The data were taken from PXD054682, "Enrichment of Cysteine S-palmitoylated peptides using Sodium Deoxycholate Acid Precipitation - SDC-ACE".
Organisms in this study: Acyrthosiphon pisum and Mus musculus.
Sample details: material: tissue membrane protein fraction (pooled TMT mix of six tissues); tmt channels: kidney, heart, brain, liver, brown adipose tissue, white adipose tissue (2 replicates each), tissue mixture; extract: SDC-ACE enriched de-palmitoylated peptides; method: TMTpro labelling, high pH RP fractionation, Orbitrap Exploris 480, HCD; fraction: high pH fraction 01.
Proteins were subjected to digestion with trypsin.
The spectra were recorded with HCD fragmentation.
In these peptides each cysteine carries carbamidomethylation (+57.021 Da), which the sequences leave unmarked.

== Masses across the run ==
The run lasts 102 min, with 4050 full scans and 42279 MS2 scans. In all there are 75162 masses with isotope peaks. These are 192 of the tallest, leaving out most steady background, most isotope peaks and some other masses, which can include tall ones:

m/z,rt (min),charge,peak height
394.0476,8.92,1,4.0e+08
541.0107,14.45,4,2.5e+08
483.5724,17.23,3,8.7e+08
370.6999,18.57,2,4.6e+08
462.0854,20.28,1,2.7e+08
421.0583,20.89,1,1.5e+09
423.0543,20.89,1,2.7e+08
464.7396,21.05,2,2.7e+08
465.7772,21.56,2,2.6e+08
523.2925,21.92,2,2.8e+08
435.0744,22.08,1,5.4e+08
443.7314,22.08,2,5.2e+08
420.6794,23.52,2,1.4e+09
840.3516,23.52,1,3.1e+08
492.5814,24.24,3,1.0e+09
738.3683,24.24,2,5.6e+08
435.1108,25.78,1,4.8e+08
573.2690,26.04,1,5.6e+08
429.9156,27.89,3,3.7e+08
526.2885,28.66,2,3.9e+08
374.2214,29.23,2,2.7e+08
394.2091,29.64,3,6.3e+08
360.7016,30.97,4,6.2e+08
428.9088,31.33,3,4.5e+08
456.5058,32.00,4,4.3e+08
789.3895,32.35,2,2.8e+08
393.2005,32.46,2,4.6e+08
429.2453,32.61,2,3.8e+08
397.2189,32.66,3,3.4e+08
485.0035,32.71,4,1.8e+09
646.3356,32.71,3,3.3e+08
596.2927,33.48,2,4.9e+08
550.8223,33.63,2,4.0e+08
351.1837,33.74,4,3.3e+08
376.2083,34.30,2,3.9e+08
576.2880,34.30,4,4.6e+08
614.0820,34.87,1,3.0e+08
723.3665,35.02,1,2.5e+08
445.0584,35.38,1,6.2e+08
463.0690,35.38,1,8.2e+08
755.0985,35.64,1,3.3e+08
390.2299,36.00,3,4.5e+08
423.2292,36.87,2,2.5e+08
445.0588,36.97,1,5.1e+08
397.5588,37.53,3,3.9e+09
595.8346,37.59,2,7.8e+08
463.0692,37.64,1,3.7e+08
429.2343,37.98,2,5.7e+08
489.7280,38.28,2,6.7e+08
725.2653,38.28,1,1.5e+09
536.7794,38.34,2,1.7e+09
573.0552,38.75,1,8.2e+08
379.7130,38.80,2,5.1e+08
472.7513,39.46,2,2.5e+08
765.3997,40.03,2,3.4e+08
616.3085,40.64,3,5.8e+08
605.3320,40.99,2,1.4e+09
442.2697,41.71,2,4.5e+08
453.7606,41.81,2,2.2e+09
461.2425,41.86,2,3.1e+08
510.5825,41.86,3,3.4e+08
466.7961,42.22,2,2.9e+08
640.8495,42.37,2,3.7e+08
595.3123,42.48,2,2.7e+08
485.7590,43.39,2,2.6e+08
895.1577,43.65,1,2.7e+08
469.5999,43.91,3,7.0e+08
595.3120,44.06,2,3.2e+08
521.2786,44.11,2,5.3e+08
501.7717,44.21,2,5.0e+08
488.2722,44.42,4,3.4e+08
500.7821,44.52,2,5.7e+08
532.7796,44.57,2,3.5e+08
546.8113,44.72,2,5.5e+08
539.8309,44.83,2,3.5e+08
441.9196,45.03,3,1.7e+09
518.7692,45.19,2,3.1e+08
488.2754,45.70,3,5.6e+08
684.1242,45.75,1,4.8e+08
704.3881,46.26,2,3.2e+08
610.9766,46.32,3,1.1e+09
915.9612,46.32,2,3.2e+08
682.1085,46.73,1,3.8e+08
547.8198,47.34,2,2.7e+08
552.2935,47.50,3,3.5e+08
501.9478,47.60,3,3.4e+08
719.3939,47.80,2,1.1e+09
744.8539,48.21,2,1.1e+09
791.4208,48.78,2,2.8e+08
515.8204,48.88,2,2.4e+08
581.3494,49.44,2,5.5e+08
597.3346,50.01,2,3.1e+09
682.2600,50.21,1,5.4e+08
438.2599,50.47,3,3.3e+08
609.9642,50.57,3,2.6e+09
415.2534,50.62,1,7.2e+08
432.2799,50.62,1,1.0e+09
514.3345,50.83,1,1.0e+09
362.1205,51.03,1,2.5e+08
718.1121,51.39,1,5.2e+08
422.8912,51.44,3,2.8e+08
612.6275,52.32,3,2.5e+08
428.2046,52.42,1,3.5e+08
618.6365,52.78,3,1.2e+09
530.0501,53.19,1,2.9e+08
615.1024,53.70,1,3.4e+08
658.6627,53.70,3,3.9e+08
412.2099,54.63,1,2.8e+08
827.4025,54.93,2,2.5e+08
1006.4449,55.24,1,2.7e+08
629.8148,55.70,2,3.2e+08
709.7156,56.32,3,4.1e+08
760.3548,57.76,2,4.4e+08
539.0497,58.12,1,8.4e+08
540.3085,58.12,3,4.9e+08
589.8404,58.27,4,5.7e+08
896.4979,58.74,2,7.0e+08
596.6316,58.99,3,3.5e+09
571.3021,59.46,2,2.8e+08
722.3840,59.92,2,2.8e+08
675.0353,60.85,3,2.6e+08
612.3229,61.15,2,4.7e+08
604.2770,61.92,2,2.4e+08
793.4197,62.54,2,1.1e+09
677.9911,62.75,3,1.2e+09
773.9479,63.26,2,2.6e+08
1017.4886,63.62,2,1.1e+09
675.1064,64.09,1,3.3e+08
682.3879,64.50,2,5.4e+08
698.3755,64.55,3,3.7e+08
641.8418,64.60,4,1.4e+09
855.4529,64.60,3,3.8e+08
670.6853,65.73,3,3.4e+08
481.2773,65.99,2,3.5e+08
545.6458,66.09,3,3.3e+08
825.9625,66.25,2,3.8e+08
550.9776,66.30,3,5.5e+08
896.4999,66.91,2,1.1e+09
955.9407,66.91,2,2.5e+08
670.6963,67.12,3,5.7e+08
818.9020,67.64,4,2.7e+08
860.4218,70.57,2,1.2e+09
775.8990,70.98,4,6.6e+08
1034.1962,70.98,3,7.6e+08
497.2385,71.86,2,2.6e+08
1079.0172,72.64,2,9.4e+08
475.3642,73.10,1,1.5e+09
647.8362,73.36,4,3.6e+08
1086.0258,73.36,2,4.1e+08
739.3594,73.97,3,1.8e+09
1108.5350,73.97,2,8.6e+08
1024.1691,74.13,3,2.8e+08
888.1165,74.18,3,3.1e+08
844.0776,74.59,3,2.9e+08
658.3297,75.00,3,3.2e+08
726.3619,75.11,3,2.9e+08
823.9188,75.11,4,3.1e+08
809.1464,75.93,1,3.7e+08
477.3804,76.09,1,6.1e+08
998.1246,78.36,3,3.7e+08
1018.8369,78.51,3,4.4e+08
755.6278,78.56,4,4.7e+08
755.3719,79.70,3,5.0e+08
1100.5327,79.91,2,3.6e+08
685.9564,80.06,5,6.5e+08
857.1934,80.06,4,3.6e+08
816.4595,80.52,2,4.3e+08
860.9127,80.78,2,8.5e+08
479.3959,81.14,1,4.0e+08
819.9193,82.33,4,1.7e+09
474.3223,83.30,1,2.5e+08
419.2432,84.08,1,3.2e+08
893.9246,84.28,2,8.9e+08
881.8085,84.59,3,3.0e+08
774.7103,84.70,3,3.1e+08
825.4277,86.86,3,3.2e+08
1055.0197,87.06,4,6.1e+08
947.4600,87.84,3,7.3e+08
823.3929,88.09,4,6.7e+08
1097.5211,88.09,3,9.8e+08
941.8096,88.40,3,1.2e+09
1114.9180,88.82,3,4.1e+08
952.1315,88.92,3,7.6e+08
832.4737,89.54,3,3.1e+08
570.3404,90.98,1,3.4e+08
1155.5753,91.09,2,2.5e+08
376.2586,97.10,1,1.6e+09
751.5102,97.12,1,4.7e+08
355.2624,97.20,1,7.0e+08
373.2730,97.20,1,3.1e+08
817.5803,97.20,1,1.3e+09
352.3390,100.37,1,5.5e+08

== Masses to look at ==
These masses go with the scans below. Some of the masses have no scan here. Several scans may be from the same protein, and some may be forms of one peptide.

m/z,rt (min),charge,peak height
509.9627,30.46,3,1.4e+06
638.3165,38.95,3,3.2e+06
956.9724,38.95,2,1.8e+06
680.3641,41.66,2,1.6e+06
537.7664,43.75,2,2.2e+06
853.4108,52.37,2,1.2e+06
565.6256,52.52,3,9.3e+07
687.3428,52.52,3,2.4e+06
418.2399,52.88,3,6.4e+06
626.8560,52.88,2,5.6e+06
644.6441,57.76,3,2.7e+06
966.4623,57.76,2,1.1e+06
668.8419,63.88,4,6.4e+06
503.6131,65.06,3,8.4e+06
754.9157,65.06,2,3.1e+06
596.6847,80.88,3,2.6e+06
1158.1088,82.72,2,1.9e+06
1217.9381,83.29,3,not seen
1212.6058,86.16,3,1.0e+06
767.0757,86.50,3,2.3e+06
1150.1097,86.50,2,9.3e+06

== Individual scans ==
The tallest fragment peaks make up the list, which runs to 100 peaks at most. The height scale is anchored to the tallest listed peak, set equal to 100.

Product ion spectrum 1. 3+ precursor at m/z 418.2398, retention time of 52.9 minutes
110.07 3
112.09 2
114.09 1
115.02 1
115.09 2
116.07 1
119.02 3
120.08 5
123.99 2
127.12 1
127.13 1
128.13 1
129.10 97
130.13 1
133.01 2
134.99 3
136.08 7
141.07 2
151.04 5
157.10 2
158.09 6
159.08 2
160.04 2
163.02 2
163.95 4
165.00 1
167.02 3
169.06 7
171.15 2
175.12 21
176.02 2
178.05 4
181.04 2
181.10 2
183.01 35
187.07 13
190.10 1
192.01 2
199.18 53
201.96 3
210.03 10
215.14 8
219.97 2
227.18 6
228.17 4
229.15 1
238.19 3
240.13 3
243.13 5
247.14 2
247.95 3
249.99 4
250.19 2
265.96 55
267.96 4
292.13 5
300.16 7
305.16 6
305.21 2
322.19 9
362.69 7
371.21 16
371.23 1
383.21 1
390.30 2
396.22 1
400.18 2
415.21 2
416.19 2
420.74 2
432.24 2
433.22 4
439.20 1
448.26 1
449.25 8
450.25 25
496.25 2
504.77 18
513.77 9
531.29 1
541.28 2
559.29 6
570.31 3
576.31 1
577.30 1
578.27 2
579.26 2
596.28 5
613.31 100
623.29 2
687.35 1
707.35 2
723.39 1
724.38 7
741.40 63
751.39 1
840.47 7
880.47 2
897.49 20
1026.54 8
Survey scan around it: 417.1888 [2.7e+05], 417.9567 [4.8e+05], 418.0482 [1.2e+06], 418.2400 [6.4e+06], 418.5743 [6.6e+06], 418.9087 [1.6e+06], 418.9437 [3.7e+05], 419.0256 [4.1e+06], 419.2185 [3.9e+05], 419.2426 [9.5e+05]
Suggested sequence: LIEGVKYQFR
Probability: 99%
Close rivals: nothing close
From: Titin (Ttn, A2ASS6)
Ion assignments: y4 613.31 | int(GV-CO) 129.10 | y5 741.40 | a2 199.18 | y3 450.25 | y1 175.12 | y7 897.49 | y8-H2O²⁺ 504.77 | y5²⁺ 371.21 | int(EG) 187.07 | y2 322.19 | y8²⁺ 513.77 | y7²⁺ 449.25 | int(IE-CO) 215.14 | y8 1026.54 | immonium Y 136.08 | int(IEG) 300.16 | y5-NH3 724.38 | int(EG-H2O) 169.06 | y5-NH3²⁺ 362.69 | y6 840.47 | b2 227.18 | y2-NH3 305.16 | y1-NH3 158.09 | int(IE) 243.13 | int(YQ) 292.13 | immonium F 120.08 | y4-NH3 596.28 | y3-NH3 433.22 | int(VK) 228.17 | y9²⁺ 570.31 | y3-H2O 432.24 | int(EG-CO) 159.08 | y6²⁺ 420.74 | immonium R-NH3 112.09 | y7-NH3 880.47 | int(GV) 157.10 | int(GVKY) 448.26 | int(YQF) 439.20

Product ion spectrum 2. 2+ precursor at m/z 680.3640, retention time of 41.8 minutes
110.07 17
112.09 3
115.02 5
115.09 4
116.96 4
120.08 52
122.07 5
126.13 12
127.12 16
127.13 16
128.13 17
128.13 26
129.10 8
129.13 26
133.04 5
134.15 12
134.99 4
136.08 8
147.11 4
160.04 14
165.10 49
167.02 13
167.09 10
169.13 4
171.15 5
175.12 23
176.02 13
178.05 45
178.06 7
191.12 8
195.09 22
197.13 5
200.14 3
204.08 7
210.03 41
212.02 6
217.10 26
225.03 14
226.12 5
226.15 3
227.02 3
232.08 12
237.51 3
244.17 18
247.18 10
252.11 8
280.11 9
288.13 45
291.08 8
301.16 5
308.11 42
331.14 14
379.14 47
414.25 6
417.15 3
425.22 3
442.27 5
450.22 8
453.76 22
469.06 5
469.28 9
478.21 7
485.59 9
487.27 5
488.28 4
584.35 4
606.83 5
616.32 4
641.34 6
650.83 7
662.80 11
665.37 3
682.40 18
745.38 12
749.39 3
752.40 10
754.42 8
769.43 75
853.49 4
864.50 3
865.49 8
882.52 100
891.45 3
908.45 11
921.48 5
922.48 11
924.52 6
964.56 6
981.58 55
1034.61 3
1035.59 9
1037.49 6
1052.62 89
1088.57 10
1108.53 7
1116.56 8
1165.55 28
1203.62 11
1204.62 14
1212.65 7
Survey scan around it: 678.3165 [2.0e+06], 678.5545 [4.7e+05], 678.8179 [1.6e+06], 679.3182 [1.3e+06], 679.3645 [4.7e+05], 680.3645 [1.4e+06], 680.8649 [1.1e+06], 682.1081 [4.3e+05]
Suggested sequence: FCAVISGRPQPK
Probability: 99%
Close rivals: nothing close
From: Titin (Ttn, A2ASS6)
Ion assignments: y8 882.52 | y10 1052.62 | y7 769.43 | y9 981.58 | immonium F 120.08 | b3 379.14 | b2 308.11 | y6 682.40 | y2 244.17 | int(CAV) 331.14 | int(CA) 232.08 | a10 1088.57 | y7-NH3 752.40 | a2 280.11 | y4 469.28 | y10-NH3 1035.59 | y1-H2O 129.10 | y8-NH3 865.49 | b10 1116.56 | a4 450.22 | y11 1212.65 | b4 478.21 | int(CA-CO) 204.08 | y9-NH3 964.56 | int(ISGR) 414.25 | y11²⁺ 606.83 | int(PQ) 226.12 | immonium C(cam) 133.04 | int(SGR) 301.16 | y1 147.11 | y2-H2O 226.15 | b8 891.45 | y10-H2O 1034.61 | y6-NH3 665.37 | immonium R-NH3 112.09 | y8-H2O 864.50

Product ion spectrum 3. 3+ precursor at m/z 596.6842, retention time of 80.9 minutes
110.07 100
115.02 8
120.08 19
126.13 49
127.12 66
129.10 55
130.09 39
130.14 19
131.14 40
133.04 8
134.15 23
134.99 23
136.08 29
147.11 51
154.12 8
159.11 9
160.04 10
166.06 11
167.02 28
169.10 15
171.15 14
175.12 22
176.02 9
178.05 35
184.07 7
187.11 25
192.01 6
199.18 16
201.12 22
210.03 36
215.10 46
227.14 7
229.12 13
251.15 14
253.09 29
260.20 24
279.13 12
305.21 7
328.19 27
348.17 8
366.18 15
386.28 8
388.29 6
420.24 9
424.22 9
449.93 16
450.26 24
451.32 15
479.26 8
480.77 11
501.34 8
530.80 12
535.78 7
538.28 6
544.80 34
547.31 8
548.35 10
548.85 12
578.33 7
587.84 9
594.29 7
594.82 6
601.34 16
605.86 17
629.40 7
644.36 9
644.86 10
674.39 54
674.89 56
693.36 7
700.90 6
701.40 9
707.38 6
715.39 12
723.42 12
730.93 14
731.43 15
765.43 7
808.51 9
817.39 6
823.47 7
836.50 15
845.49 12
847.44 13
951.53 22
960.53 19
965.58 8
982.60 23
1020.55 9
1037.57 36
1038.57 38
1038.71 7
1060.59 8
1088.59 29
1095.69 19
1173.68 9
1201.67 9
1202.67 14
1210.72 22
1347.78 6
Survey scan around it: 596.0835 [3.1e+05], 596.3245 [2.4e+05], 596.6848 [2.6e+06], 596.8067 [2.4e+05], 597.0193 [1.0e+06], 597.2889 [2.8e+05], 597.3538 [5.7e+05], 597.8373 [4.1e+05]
Suggested sequence: VDLIHDLPRVELQIK
Probability: 99%
Close rivals: nothing close
From: Titin (Ttn, A2ASS6)
Ion assignments: immonium H 110.07 | y11²⁺ iso1 674.89 | y1-H2O 129.10 | y11²⁺ 674.39 | y1 147.11 | b2 215.10 | y1-NH3 130.09 | b3 328.19 | a2 187.11 | y2 260.20 | y8 982.60 | y10 1210.72 | y9 1095.69 | y10²⁺ 605.86 | int(IHD) 366.18 | y12²⁺ iso1 731.43 | y12²⁺ 730.93 | y9²⁺ iso1 548.85 | int(PRVELQ) 723.42 | y9²⁺ 548.35 | b11²⁺ iso1 644.86 | b11²⁺ 644.36 | b12²⁺ iso1 701.40 | y8-NH3 965.58 | int(DLIH) 479.26 | y4 501.34 | b6 693.36 | b5 578.33 | y11 1347.78 | b12²⁺ 700.90

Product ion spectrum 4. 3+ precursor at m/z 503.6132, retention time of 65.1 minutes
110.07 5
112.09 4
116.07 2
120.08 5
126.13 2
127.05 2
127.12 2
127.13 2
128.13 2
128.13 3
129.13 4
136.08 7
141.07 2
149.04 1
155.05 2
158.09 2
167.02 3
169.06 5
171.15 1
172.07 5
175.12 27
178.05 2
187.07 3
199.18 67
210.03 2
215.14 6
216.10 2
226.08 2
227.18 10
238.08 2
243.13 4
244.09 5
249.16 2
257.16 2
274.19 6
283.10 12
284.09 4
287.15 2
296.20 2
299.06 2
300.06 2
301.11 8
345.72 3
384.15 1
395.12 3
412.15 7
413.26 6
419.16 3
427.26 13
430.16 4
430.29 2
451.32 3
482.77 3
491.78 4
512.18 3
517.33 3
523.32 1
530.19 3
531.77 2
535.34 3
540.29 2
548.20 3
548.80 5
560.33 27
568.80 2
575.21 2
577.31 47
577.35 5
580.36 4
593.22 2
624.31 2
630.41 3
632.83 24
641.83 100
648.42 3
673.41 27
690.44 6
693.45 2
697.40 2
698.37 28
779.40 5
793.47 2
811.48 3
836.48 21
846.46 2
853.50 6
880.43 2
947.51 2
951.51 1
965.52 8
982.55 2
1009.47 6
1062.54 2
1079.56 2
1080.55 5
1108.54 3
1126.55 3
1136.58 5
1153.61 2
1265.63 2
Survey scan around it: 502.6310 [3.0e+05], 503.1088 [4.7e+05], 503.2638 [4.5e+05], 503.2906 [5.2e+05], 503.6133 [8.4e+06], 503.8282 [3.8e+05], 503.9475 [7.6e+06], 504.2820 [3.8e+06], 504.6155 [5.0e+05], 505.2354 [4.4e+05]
Suggested sequence: LIEGNEYIFRVR
Probability: 99%
Close rivals: nothing close
From: Titin (Ttn, A2ASS6)
Ion assignments: y10²⁺ 641.83 | a2 199.18 | y9²⁺ 577.31 | y11²⁺ 698.37 | y4-NH3 560.33 | y1 175.12 | y5-NH3 673.41 | y10-H2O²⁺ 632.83 | y6-NH3 836.48 | y6²⁺ 427.26 | int(EGN-H2O) 283.10 | b2 227.18 | int(EGN) 301.11 | y7-NH3 965.52 | immonium Y 136.08 | y3-NH3 413.26 | y5 690.44 | y2 274.19 | int(IE-CO) 215.14 | y6 853.50 | y4 577.35 | y9-NH3 1136.58 | int(GN) 172.07 | int(EG-H2O) 169.06 | y8²⁺ 548.80 | int(NE) 244.09 | immonium F 120.08 | y7²⁺ 491.78 | immonium R-NH3 112.09 | int(IE) 243.13 | int(EGNE) 430.16 | y7-H2O²⁺ 482.77 | y5²⁺ 345.72 | int(EG) 187.07 | y8-NH3 1079.56 | y10-NH3 1265.63 | y8-NH3²⁺ 540.29 | y1-NH3 158.09 | y7 982.55 | y9-NH3²⁺ 568.80 | y9 1153.61 | y3 430.29 | int(NE-H2O) 226.08 | int(NE-CO) 216.10 | y2-NH3 257.16

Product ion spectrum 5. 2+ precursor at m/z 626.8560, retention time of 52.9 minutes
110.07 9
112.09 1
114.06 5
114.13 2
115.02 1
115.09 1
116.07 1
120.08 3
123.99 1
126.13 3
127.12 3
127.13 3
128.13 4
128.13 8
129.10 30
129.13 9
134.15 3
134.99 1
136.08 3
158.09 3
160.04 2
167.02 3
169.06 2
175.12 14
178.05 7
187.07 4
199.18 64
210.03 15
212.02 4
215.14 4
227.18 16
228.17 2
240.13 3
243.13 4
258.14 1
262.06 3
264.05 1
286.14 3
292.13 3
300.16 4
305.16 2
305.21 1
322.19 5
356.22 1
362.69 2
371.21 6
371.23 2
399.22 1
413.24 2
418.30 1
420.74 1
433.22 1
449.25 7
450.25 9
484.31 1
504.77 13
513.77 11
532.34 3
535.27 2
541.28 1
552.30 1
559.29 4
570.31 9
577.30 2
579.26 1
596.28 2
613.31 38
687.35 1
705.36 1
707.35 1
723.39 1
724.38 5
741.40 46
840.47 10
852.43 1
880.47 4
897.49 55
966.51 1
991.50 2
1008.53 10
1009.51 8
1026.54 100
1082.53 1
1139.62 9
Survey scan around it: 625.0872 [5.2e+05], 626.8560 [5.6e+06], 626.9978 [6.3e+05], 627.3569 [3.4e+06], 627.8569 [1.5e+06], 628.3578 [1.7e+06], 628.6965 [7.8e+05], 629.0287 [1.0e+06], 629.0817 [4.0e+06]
The same neutral mass as scan 1, in a different charge state and at about the same time. The peaks in common include scan 1's y5²⁺, y6, y6²⁺, y7, y7²⁺, y8, y8²⁺ and y9²⁺.
Suggested sequence: LIEGVKYQFR
Probability: 99%
Close rivals: nothing close
From: Titin (Ttn, A2ASS6)
Ion assignments: y8 1026.54 | a2 199.18 | y7 897.49 | y5 741.40 | y4 613.31 | b2 227.18 | y1 175.12 | y8-H2O²⁺ 504.77 | y8²⁺ 513.77 | y8-H2O 1008.53 | y6 840.47 | y9²⁺ 570.31 | y3 450.25 | y9 1139.62 | y8-NH3 1009.51 | y7²⁺ 449.25 | y5²⁺ 371.21 | y5-NH3 724.38 | y2 322.19 | int(IEG) 300.16 | y7-NH3 880.47 | int(IE) 243.13 | int(IE-CO) 215.14 | int(EG) 187.07 | immonium Y 136.08 | immonium F 120.08 | int(EGV) 286.14 | y1-NH3 158.09 | int(YQ) 292.13 | y2-NH3 305.16 | y4-NH3 596.28 | b4 413.24 | int(VK) 228.17 | int(EG-H2O) 169.06 | y5-NH3²⁺ 362.69 | y3-NH3 433.22 | immonium R-NH3 112.09 | b3 356.22 | int(IEGV) 399.22 | y6²⁺ 420.74

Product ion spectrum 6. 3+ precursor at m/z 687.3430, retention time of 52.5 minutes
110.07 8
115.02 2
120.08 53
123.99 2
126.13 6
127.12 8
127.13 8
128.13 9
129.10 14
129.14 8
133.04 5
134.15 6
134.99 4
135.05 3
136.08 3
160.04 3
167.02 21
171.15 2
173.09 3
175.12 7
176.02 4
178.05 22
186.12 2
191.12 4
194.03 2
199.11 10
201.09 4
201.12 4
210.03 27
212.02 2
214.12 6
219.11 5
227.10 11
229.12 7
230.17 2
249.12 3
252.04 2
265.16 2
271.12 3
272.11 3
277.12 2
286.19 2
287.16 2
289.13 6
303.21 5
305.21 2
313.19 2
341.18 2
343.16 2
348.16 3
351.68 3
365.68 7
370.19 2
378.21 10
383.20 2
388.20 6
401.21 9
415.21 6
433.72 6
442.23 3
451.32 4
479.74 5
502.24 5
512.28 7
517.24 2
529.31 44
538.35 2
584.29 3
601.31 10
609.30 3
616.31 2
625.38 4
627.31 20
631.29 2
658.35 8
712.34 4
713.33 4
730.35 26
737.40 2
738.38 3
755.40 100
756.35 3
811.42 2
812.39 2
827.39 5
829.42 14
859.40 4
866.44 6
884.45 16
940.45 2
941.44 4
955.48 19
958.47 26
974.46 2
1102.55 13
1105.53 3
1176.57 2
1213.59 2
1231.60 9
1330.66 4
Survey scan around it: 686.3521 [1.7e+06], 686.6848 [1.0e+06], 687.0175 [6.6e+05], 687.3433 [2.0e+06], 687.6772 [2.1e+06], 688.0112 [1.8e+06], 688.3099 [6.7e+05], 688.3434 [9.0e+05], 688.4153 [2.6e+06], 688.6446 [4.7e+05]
Suggested sequence: CKVNVEVEFAEPEPERK
Probability: 99%
Close rivals: nothing close
From: Titin (Ttn, A2ASS6)
Ion assignments: y6 755.40 | immonium F 120.08 | y4 529.31 | b6 730.35 | b8 958.47 | y8 955.48 | y7 884.45 | b7 829.42 | y1-H2O 129.10 | y9 1102.55 | int(EP) 227.10 | y6²⁺ 378.21 | int(EP-CO) 199.11 | b5 601.31 | y10 1231.60 | y5 658.35 | int(VE) 229.12 | b6²⁺ 365.68 | y4-NH3 512.28 | y7-H2O²⁺ 433.72 | b2 289.13 | b3 388.20 | int(VN) 214.12 | y7-H2O 866.44 | b7²⁺ 415.21 | b8²⁺ 479.74 | y2 303.21 | int(FA) 219.11 | b4 502.24 | a1 133.04 | int(AE) 201.09 | b6-H2O 712.34 | b6-NH3 713.33 | int(VE-CO) 201.12 | int(FA-CO) 191.12 | y11 1330.66 | b8-NH3 941.44 | int(PEPER) 609.30 | y6-NH3 738.38 | b9 1105.53 | int(VNVE) 442.23 | int(EF-CO) 249.12 | int(EFA) 348.16 | b2-NH3 272.11 | b2-H2O 271.12 | b5-NH3 584.29 | int(AE-CO) 173.09 | b10 1176.57 | y6-H2O 737.40 | b8-H2O 940.45 | int(VNV) 313.19 | y4²⁺ 265.16 | b3-H2O 370.19 | int(EF) 277.12 | b7-NH3 812.39 | int(VN-CO) 186.12 | int(NVE) 343.16 | int(PER) 383.20 | b7-H2O 811.42 | y2-NH3 286.19 | y10-H2O 1213.59

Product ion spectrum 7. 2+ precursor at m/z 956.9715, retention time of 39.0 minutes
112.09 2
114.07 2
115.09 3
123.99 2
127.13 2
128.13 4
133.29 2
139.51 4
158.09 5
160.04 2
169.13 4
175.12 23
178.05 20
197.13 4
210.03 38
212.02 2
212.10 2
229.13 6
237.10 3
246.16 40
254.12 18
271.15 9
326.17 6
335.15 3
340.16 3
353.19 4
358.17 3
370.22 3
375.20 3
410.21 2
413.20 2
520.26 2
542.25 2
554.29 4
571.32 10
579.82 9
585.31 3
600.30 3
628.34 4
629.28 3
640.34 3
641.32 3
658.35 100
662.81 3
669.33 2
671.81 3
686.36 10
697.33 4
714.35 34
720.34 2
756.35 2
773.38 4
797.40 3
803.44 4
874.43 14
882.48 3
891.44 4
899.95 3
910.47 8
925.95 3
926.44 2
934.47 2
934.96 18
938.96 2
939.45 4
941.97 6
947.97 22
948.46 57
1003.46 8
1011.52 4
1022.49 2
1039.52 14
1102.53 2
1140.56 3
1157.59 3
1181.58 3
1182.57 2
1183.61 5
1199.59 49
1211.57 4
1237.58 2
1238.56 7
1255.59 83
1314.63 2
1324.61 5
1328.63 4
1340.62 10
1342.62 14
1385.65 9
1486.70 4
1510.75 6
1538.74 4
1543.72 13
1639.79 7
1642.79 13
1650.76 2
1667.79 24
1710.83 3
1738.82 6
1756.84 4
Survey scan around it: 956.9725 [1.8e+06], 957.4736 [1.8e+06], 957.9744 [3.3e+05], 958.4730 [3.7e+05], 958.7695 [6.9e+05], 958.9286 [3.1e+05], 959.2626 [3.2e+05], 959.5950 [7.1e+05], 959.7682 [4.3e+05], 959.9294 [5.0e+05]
Suggested sequence: NRVGTGEPVETDSPVEAR
Probability: 99%
Close rivals: nothing close
From: Titin (Ttn, A2ASS6)
Ion assignments: y6 658.35 | b12 1255.59 | p-NH3²⁺ 948.46 | y11 1199.59 | y2 246.16 | b7 714.35 | b16 1667.79 | y1 175.12 | p-H2O²⁺ 947.97 | b2-NH3 254.12 | b10 1039.52 | b13 1342.62 | y8 874.43 | y15 1543.72 | y16 1642.79 | a7 686.36 | y5 571.32 | y13 1385.65 | b2 271.15 | b9 910.47 | y9 1003.46 | a16 1639.79 | b12-NH3 1238.56 | b17 1738.82 | int(EPV) 326.17 | a15 1510.75 | y2-NH3 229.13 | b13-H2O 1324.61 | y1-NH3 158.09 | b7-NH3 697.33 | y5-NH3 554.29 | y17-NH3²⁺ 891.44 | y14 1486.70 | int(PV) 197.13 | int(PV-CO) 169.13 | a10 1011.52 | y12 1328.63 | y7 773.38 | b15 1538.74 | b3-NH3 353.19 | a17 1710.83 | y6-NH3 641.32 | b11 1140.56 | a9 882.48 | y11-H2O 1181.58 | y3-NH3 358.17 | y11²⁺ 600.30 | int(PVETDS) 629.28 | b13-H2O²⁺ 662.81 | y3 375.20 | y6-H2O 640.34 | y17²⁺ 899.95 | b6 585.31 | b13²⁺ 671.81 | b3 370.22 | immonium R-NH3 112.09 | a13 1314.63 | y10 1102.53 | int(SPVE) 413.20 | int(PVETD) 542.25 | y11-NH3 1182.57 | y7-NH3 756.35 | b16-NH3 1650.76 | b10²⁺ 520.26 | b14²⁺ 720.34 | b4-NH3 410.21 | b10-NH3 1022.49 | b12-H2O 1237.58

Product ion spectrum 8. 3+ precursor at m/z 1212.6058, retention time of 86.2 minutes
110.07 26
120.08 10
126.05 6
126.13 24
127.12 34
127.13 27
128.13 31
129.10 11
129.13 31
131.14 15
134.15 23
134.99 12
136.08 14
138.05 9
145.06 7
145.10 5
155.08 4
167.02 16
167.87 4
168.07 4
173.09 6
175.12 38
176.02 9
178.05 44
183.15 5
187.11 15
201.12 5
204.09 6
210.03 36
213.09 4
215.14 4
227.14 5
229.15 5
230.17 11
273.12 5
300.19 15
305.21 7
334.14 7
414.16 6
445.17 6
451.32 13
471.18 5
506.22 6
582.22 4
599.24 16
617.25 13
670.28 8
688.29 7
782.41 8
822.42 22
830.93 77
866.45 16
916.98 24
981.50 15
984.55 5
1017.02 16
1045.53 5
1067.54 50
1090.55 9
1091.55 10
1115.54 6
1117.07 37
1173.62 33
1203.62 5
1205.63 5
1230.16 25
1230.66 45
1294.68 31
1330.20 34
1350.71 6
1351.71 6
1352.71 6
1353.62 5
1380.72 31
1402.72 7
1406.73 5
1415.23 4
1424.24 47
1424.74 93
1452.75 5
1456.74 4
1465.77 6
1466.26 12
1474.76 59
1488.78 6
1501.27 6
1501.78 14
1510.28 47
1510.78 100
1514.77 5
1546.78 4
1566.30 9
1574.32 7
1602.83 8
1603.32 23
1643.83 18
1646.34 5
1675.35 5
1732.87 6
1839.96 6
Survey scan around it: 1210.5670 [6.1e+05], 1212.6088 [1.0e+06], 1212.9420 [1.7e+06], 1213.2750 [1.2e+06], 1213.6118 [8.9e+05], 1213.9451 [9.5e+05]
Suggested sequence: ATN[+0.9840]GSGQATSTAELLVTAETAPPNFSQRLQSMTVR
Probability: 90%
Close rivals: nothing close
From: Titin (Ttn, A2ASS6)
Ion assignments: y28²⁺ iso1 1510.78 | y26²⁺ iso1 1424.74 | y14²⁺ 830.93 | y27²⁺ 1474.76 | y19²⁺ 1067.54 | y28²⁺ 1510.28 | y26²⁺ 1424.24 | y22²⁺ iso1 1230.66 | y1 175.12 | y20²⁺ 1117.07 | y24²⁺ 1330.20 | y21²⁺ 1173.62 | y25²⁺ 1380.72 | y23²⁺ 1294.68 | y22²⁺ 1230.16 | y16²⁺ 916.98 | y30²⁺ iso1 1603.32 | y14-NH3²⁺ 822.42 | y14-NH3 1643.83 | y15²⁺ 866.45 | b7-H2O 599.24 | y18²⁺ 1017.02 | y17²⁺ 981.50 | y28-NH3²⁺ 1501.78 | b7 617.25 | y27-NH3²⁺ 1466.26 | immonium F 120.08 | b8-H2O 670.28 | y30²⁺ 1602.83 | y13²⁺ 782.41 | int(GS) 145.06 | b8 688.29 | y29²⁺ 1574.32 | y11 1352.71 | y28-H2O²⁺ 1501.27 | b2 173.09 | y27-H2O²⁺ 1465.77 | b5-H2O 414.16 | y31²⁺ 1646.34 | a2 145.10 | b6-H2O 471.18 | int(SGQ) 273.12 | int(VT) 201.12 | y10 1205.63 | b2-H2O 155.08 | y26-H2O²⁺ 1415.23 | y13-NH3 1546.78

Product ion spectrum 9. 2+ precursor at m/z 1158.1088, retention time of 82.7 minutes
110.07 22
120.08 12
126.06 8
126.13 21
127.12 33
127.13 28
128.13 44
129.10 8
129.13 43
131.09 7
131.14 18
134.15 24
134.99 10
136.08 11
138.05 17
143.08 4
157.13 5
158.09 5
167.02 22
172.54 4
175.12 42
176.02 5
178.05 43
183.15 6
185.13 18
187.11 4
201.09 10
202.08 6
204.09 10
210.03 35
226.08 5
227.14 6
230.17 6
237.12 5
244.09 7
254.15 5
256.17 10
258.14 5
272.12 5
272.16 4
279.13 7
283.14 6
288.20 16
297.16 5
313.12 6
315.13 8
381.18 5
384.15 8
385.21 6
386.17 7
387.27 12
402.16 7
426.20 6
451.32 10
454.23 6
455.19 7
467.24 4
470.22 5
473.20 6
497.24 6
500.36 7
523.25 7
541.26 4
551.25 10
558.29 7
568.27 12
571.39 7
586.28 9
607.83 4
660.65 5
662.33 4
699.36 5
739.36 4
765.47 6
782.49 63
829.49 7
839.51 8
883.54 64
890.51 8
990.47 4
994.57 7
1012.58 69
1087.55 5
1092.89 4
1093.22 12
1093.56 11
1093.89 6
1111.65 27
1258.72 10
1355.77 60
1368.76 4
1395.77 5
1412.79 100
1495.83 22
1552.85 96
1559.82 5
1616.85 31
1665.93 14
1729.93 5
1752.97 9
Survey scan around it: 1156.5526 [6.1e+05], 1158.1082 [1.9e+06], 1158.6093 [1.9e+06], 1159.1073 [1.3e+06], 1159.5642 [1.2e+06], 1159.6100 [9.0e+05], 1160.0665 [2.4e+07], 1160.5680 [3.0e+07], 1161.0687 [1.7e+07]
Suggested sequence: IAAENSIGM[+15.9949]GPFVETPNALVIR
Probability: 99%
Close rivals: nothing close
From: Titin (Ttn, A2ASS6)
Ion assignments: y13 1412.79 | y15-CH4SO 1552.85 | y9 1012.58 | y8 883.54 | y7 782.49 | y12 1355.77 | y1 175.12 | y15 1616.85 | y10 1111.65 | y14-CH4SO 1495.83 | b2 185.13 | y2 288.20 | y16-CH4SO 1665.93 | y3 387.27 | b6-H2O 568.27 | immonium F 120.08 | b3 256.17 | y11 1258.72 | int(AE) 201.09 | y17-CH4SO 1752.97 | b6 586.28 | int(AEN) 315.13 | int(EN) 244.09 | y9-H2O 994.57 | a6 558.29 | int(AAEN) 386.17 | y4 500.36 | y5 571.39 | int(AENS) 402.16 | int(PNA) 283.14 | y7-NH3 765.47 | b4 385.21 | int(NS) 202.08 | y13-NH3 1395.77 | a2 157.13 | y16 1729.93 | y14 1559.82 | int(EN-H2O) 226.08 | int(AAE) 272.12 | int(SIG) 258.14 | y1-NH3 158.09 | b7 699.36 | b8-NH3 739.36 | int(AA) 143.08

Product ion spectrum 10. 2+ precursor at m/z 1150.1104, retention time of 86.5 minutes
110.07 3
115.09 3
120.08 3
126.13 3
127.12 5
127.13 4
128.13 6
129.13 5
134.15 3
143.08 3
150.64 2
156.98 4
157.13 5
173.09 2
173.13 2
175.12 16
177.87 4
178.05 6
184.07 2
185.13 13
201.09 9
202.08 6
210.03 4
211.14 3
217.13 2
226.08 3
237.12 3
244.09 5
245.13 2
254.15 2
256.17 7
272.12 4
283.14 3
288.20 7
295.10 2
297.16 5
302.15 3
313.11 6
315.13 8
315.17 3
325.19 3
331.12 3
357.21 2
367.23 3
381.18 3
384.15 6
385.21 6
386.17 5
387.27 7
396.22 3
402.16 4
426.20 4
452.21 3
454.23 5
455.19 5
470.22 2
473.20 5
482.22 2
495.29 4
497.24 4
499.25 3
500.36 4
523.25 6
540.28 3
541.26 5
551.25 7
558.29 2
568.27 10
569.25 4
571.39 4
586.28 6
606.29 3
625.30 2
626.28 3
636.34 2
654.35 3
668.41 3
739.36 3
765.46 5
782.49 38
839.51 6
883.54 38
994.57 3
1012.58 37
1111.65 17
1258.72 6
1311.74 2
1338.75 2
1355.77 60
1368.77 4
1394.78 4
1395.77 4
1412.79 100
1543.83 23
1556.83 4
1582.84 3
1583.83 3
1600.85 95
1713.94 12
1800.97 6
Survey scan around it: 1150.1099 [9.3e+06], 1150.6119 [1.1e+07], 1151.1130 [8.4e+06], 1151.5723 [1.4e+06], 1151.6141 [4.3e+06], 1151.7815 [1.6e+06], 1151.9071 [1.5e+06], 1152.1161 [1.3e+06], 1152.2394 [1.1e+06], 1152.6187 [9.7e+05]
Against scan 9, the neutral mass is about 16.00 Da lighter. Recurring here: scan 9's y5, y7, y8, y9, y10, y11, y12 and y13. Shifted by that mass: scan 9's y14 to 1543.83, y15 to 1600.85, y16 to 1713.94.
Suggested sequence: IAAENSIGMGPFVETPNALVIR
Probability: 99%
Close rivals: nothing close
From: Titin (Ttn, A2ASS6)
Ion assignments: y13 1412.79 | y15 1600.85 | y12 1355.77 | y8 883.54 | y7 782.49 | y9 1012.58 | y14 1543.83 | y10 1111.65 | y1 175.12 | b2 185.13 | y16 1713.94 | b6-H2O 568.27 | int(AE) 201.09 | int(AEN) 315.13 | b3 256.17 | y3 387.27 | y2 288.20 | b6 586.28 | y11 1258.72 | int(NS) 202.08 | y17 1800.97 | b4 385.21 | int(ENS-H2O) 313.11 | int(EN) 244.09 | y7-NH3 765.46 | int(AAEN) 386.17 | a2 157.13 | int(NSI-H2O) 297.16 | int(AAE) 272.12 | b6-NH3 569.25 | y13-NH3 1395.77 | int(AENS) 402.16 | y4 500.36 | int(PNALV) 495.29 | y5 571.39 | y13-H2O 1394.78 | int(NSI) 315.17 | y9-H2O 994.57 | int(PNA) 283.14 | y15-NH3 1583.83 | int(PNAL) 396.22 | immonium F 120.08 | b8-NH3 739.36 | int(AA) 143.08 | y15-H2O 1582.84 | int(GPF) 302.15 | b5 499.25 | int(ENS) 331.12 | y6-NH3 668.41 | int(AA-CO) 115.09 | int(EN-H2O) 226.08 | int(PF) 245.13 | a4 357.21 | int(AE-CO) 173.09 | a6 558.29 | int(PF-CO) 217.13 | int(NS-H2O) 184.07 | y12-NH3 1338.75 | b5-NH3 482.22

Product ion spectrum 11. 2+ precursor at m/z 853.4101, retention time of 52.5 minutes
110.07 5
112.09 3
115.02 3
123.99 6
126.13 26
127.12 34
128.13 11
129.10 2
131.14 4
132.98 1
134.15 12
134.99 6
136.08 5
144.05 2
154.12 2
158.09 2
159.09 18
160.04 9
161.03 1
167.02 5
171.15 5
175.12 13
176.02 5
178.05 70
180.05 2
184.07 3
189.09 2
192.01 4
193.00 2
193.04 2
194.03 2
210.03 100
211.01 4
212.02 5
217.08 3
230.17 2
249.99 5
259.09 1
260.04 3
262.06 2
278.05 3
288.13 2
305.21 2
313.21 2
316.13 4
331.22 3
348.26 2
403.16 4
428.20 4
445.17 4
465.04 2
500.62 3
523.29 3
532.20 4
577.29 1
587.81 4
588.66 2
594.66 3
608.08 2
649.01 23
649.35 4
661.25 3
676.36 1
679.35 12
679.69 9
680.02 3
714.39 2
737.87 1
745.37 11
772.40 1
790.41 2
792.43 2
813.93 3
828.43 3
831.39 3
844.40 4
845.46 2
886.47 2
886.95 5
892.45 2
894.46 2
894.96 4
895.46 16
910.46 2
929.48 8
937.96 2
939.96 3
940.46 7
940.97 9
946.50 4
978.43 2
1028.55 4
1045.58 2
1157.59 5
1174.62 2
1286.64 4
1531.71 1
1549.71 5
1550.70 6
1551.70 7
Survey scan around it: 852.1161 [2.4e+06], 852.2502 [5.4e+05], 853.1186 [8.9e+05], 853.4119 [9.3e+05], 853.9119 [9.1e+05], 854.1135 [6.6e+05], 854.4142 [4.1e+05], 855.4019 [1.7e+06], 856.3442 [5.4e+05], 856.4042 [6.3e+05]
Suggested sequence: SEWEEVTNTAVERR
Probability: 99%
Close rivals: nothing close
From: Titin (Ttn, A2ASS6)
Ion assignments: immonium W 159.09 | y1 175.12 | y12²⁺ 745.37 | y8-NH3 929.48 | y10-NH3 1157.59 | y11-NH3 1286.64 | b3 403.16 | p-H2O²⁺ 844.40 | b4 532.20 | y9-NH3 1028.55 | y10²⁺ 587.81 | y8 946.50 | y2 331.22 | b2 217.08 | y9²⁺ 523.29 | b5 661.25 | y7-NH3 828.43 | immonium R-NH3 112.09 | y6-NH3 714.39 | y9 1045.58 | y10 1174.62 | a2 189.09 | y7 845.46 | y1-NH3 158.09 | y2-H2O 313.21 | b13 1531.71

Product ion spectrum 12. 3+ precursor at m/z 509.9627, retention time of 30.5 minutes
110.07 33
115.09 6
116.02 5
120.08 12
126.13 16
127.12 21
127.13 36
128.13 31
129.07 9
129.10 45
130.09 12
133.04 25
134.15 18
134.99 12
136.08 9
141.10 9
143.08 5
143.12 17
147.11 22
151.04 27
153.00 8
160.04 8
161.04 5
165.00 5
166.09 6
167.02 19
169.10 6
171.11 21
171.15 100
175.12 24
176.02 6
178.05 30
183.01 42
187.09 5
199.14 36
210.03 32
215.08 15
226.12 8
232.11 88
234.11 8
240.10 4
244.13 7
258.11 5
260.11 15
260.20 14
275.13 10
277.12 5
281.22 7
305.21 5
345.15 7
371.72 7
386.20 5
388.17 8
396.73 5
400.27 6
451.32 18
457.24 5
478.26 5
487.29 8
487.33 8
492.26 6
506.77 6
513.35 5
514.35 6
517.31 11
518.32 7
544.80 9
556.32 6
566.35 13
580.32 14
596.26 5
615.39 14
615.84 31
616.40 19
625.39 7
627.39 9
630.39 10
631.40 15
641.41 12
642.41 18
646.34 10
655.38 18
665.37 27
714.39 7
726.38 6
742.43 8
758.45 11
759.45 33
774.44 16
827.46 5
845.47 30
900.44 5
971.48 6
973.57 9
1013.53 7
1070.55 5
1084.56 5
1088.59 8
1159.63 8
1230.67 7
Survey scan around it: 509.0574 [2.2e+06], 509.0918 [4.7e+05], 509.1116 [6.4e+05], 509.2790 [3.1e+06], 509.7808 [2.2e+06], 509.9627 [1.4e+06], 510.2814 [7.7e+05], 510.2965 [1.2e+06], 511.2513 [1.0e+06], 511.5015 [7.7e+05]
Suggested sequence: VVVAADKAKEQELK
Probability: 99%
Close rivals: nothing close
From: Titin (Ttn, A2ASS6)
Ion assignments: a2 171.15 | y1-H2O 129.10 | b2 199.14 | y11²⁺ 615.84 | y7 845.47 | y12²⁺ 665.37 | y1 147.11 | y6 774.44 | y2 260.20 | y10²⁺ 580.32 | y1-NH3 130.09 | y5 646.34 | y8 973.57 | y9²⁺ 544.80 | y9 1088.59 | y10 1159.63 | y8²⁺ 487.29 | y11 1230.67 | int(AKEQ) 457.24 | y7-H2O 827.46 | int(KEQ) 386.20 | int(AAD) 258.11

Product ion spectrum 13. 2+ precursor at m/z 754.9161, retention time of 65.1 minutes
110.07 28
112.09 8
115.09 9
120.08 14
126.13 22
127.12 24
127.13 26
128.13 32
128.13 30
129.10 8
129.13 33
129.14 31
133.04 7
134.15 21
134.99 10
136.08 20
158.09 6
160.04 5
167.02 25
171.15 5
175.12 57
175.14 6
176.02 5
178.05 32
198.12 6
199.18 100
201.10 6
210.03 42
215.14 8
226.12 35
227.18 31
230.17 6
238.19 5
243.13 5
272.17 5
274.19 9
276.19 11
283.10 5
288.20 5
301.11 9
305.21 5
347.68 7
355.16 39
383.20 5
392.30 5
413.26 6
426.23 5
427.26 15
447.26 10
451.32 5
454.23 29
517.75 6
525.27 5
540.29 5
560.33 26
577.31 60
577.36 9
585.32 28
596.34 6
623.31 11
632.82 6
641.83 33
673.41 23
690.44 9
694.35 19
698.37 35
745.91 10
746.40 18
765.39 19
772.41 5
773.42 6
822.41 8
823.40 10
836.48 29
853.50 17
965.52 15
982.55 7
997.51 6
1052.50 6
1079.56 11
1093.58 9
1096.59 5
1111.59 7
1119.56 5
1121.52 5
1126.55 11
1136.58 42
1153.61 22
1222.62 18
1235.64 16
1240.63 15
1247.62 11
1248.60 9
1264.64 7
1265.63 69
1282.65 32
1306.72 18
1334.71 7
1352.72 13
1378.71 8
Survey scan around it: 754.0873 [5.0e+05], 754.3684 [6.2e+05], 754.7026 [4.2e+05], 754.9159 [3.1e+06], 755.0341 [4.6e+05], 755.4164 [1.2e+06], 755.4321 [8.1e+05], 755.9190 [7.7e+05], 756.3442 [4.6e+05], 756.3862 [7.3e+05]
Same neutral mass as scan 4, in a different charge state and at about the same time. The peaks in common include that scan's y5, y6, y6²⁺, y7, y9, y9²⁺, y10²⁺ and y11²⁺.
Suggested sequence: LIEGNEYIFRVR
Probability: 99%
Close rivals: nothing close
From: Titin (Ttn, A2ASS6)
Ion assignments: a2 199.18 | y10-NH3 1265.63 | y9²⁺ 577.31 | y1 175.12 | y9-NH3 1136.58 | y11²⁺ 698.37 | y10²⁺ 641.83 | y10 1282.65 | b2 227.18 | y6-NH3 836.48 | y4-NH3 560.33 | y5-NH3 673.41 | y9 1153.61 | immonium Y 136.08 | p-NH3²⁺ 746.40 | a11 1306.72 | y6 853.50 | b10 1235.64 | y7-NH3 965.52 | y6²⁺ 427.26 | immonium F 120.08 | y8-NH3 1079.56 | p-H2O²⁺ 745.91 | y4 577.36 | int(EGN) 301.11 | y2 274.19 | y5 690.44 | immonium R-NH3 112.09 | y11-NH3 1378.71 | int(IE-CO) 215.14 | y7 982.55 | b11 1334.71 | y10-H2O 1264.64 | y10-H2O²⁺ 632.82 | y1-NH3 158.09 | y3-NH3 413.26 | int(EGN-H2O) 283.10 | int(IE) 243.13 | y8-NH3²⁺ 540.29 | y8 1096.59

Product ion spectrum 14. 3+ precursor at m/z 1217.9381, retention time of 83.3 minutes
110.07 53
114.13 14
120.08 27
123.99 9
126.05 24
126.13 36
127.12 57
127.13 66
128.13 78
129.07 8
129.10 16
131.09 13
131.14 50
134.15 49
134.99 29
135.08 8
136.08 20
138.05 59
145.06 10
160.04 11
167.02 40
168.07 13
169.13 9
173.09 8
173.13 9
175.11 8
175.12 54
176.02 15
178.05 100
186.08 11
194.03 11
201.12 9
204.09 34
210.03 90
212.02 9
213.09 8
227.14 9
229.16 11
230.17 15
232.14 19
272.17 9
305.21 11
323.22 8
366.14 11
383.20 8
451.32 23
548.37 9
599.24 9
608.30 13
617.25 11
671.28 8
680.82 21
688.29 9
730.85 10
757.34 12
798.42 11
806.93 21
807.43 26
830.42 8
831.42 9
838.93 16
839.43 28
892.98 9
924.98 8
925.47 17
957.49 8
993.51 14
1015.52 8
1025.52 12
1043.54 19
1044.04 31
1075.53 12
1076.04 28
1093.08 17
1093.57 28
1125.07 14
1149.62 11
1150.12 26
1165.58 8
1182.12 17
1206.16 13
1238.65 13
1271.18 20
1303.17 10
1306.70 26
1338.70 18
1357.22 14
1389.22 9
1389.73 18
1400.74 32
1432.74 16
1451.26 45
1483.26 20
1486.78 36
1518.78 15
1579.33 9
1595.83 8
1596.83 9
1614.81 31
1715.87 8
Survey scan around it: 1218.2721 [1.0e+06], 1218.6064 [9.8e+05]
Suggested sequence: ATNGSGQATSTAELLVTAETAPPN[+0.9840]FSQRLQSM[+15.9949]TVR
Probability: 35%
Close rivals: ATNGSGQATSTAELLVTAETAPPNFSQRLQ[+0.9840]SM[+15.9949]TVR [20%]; ATNGSGQATSTAELLVTAETAPPNFSQ[+0.9840]RLQSM[+15.9949]TVR [20%]; something else [25%]
From: Titin (Ttn, A2ASS6), if the peptide is right
Ion assignments under the best match: y1 175.12 | y27-CH4SO²⁺ 1451.26 | y28-CH4SO²⁺ 1486.78 | y26-CH4SO²⁺ 1400.74 | y19-CH4SO²⁺ 1044.04 | y19²⁺ 1076.04 | y14²⁺ 839.43 | immonium F 120.08 | y21-CH4SO²⁺ 1150.12 | y24-CH4SO²⁺ 1306.70 | y14-CH4SO²⁺ 807.43 | y23-CH4SO²⁺ 1271.18 | y27²⁺ 1483.26 | y25²⁺ iso1 1389.73 | y24²⁺ 1338.70 | y21²⁺ 1182.12 | y16²⁺ 925.47 | y26²⁺ 1432.74 | y28²⁺ 1518.78 | y25-CH4SO²⁺ 1357.22 | y18-CH4SO²⁺ 993.51 | y22²⁺ 1238.65 | y18²⁺ 1025.52 | y23²⁺ 1303.17 | b7-NH3 599.24 | y25²⁺ 1389.22 | y14-H2O²⁺ 830.42 | b2 173.09

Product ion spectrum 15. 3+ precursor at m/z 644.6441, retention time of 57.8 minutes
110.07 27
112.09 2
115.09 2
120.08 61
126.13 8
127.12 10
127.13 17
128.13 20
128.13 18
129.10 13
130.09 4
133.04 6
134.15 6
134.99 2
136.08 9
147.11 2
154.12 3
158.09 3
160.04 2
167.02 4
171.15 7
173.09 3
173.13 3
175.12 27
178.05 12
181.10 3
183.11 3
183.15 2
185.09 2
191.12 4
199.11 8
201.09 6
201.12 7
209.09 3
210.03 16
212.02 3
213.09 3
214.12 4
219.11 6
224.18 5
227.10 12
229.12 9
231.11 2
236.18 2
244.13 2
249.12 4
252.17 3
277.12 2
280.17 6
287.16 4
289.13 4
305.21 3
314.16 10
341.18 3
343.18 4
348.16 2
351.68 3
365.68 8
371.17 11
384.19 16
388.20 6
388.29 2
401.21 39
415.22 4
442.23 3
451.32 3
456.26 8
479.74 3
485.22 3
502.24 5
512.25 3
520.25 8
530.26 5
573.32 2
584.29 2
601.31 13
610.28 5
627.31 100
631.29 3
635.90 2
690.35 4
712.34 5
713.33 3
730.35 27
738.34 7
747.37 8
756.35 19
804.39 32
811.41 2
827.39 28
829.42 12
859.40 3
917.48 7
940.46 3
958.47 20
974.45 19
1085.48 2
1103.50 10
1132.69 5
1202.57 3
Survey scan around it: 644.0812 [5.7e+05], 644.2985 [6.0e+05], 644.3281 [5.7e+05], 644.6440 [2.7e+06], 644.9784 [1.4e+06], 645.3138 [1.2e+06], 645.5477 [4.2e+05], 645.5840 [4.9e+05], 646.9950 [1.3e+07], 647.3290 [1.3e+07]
Compared with scan 6, this peptide measures about 128.10 Da lighter. The peaks in common include scan 6's b4, b5, b6, b6²⁺, b7, b7²⁺, b8 and b8²⁺. Moved by the same mass, divided by the ion's charge: scan 6's y2 to 175.12 (y1 here), y4 to 401.21 (y3 here), y5 to 530.26 (y4 here), y6 to 627.31 (y5 here), y6²⁺ to 314.16 (y5²⁺ here).
Suggested sequence: CKVNVEVEFAEPEPER
Probability: 99%
Close rivals: nothing close
From: Titin (Ttn, A2ASS6)
Ion assignments: y5 627.31 | immonium F 120.08 | y3 401.21 | y7 827.39 | b6 730.35 | y1 175.12 | b8 958.47 | y8 974.45 | y6 756.35 | y3-NH3 384.19 | b5 601.31 | b7 829.42 | int(EP) 227.10 | b3-NH3 371.17 | y9 1103.50 | y5²⁺ 314.16 | int(VE) 229.12 | int(EP-CO) 199.11 | b6²⁺ 365.68 | int(VE-CO) 201.12 | y6-H2O 738.34 | int(FA) 219.11 | int(AE) 201.09 | b3 388.20 | a1 133.04 | b4 502.24 | b6-H2O 712.34 | y4 530.26 | y5-NH3 610.28 | b7²⁺ 415.22 | int(FA-CO) 191.12 | int(EF-CO) 249.12 | b2 289.13 | int(VN) 214.12 | b6-NH3 713.33 | y1-NH3 158.09 | y4-H2O 512.25 | int(AE-CO) 173.09 | int(VNVE) 442.23 | int(EP-H2O) 209.09 | y10 1202.57 | b8-H2O 940.46 | b4-NH3 485.22 | b8²⁺ 479.74 | int(EFA) 348.16 | b5-NH3 584.29 | a5 573.32 | y9-H2O 1085.48 | immonium R-NH3 112.09 | b7-H2O 811.41 | int(EF) 277.12

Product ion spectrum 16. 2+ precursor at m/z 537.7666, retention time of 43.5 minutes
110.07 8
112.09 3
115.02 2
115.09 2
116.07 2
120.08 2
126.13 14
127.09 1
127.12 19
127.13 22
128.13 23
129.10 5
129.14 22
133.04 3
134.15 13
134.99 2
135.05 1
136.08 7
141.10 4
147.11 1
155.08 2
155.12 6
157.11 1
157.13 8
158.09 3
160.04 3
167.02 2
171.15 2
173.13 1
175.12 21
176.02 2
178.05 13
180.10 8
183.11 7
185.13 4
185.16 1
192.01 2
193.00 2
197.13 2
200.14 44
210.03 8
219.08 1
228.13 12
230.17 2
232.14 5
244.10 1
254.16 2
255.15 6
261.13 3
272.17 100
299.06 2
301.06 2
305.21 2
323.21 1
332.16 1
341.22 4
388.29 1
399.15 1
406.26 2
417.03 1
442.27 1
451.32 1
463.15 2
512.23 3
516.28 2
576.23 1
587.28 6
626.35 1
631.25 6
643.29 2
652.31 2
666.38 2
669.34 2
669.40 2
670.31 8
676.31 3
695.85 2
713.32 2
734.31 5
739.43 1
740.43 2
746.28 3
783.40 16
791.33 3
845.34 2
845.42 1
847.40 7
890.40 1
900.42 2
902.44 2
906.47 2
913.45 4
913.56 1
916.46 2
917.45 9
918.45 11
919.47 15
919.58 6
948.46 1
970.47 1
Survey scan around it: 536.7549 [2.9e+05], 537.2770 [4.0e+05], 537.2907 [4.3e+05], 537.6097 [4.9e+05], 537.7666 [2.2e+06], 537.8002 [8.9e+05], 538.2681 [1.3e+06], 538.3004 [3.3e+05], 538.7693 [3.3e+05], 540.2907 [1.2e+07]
Suggested sequence: NILM[+15.9949]AEDPR
Probability: 98%
Close rivals: nothing close
From: Titin (Ttn, A2ASS6)
Ion assignments: y2 272.17 | a2 200.14 | y1 175.12 | y7-CH4SO 783.40 | b2 228.13 | y6-CH4SO 670.31 | y7 847.40 | y5 587.28 | y2-NH3 255.15 | y6 734.31 | b3 341.22 | y1-NH3 158.09 | immonium R-NH3 112.09 | int(M[+15.9949]AED) 463.15 | y2-H2O 254.16 | b8 900.42 | int(LM[+15.9949]A) 332.16 | y1-H2O 157.11 | b3-H2O 323.21

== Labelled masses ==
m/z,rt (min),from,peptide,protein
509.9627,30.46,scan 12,VVVAADKAKEQELK,Ttn
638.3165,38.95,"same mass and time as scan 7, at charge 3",NRVGTGEPVETDSPVEAR,Ttn
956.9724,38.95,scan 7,NRVGTGEPVETDSPVEAR,Ttn
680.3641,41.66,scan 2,FCAVISGRPQPK,Ttn
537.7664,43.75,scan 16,NILM[+15.9949]AEDPR,Ttn
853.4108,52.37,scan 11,SEWEEVTNTAVERR,Ttn
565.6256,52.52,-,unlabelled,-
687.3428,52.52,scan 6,CKVNVEVEFAEPEPERK,Ttn
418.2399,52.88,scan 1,LIEGVKYQFR,Ttn
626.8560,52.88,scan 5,LIEGVKYQFR,Ttn
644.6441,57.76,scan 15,CKVNVEVEFAEPEPER,Ttn
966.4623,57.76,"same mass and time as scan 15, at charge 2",CKVNVEVEFAEPEPER,Ttn
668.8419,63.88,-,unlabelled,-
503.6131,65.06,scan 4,LIEGNEYIFRVR,Ttn
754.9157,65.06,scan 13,LIEGNEYIFRVR,Ttn
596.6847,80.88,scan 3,VDLIHDLPRVELQIK,Ttn
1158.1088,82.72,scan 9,IAAENSIGM[+15.9949]GPFVETPNALVIR,Ttn
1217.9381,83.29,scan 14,ATNGSGQATSTAELLVTAETAPPN[+0.9840]FSQRLQSM[+15.9949]TVR (only a guess),"Ttn, if the peptide is right"
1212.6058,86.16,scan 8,ATN[+0.9840]GSGQATSTAELLVTAETAPPNFSQRLQSMTVR,Ttn
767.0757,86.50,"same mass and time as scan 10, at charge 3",IAAENSIGMGPFVETPNALVIR,Ttn
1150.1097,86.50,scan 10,IAAENSIGMGPFVETPNALVIR,Ttn

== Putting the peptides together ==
- Scans 1, 2, 3, 4, 5, 6, 7, 8, 9, 10, 11, 12, 13, 15 and 16: 12 peptides of Titin (Ttn, A2ASS6). These scans cover residues 82-116, 478-491, 1649-1665, 3264-3275, 4150-4158, 14957-14974, 17333-17346, 17457-17466, 18479-18500, 19744-19758 and 20149-20160 of its 35213 residues. Scan 14 may belong here too.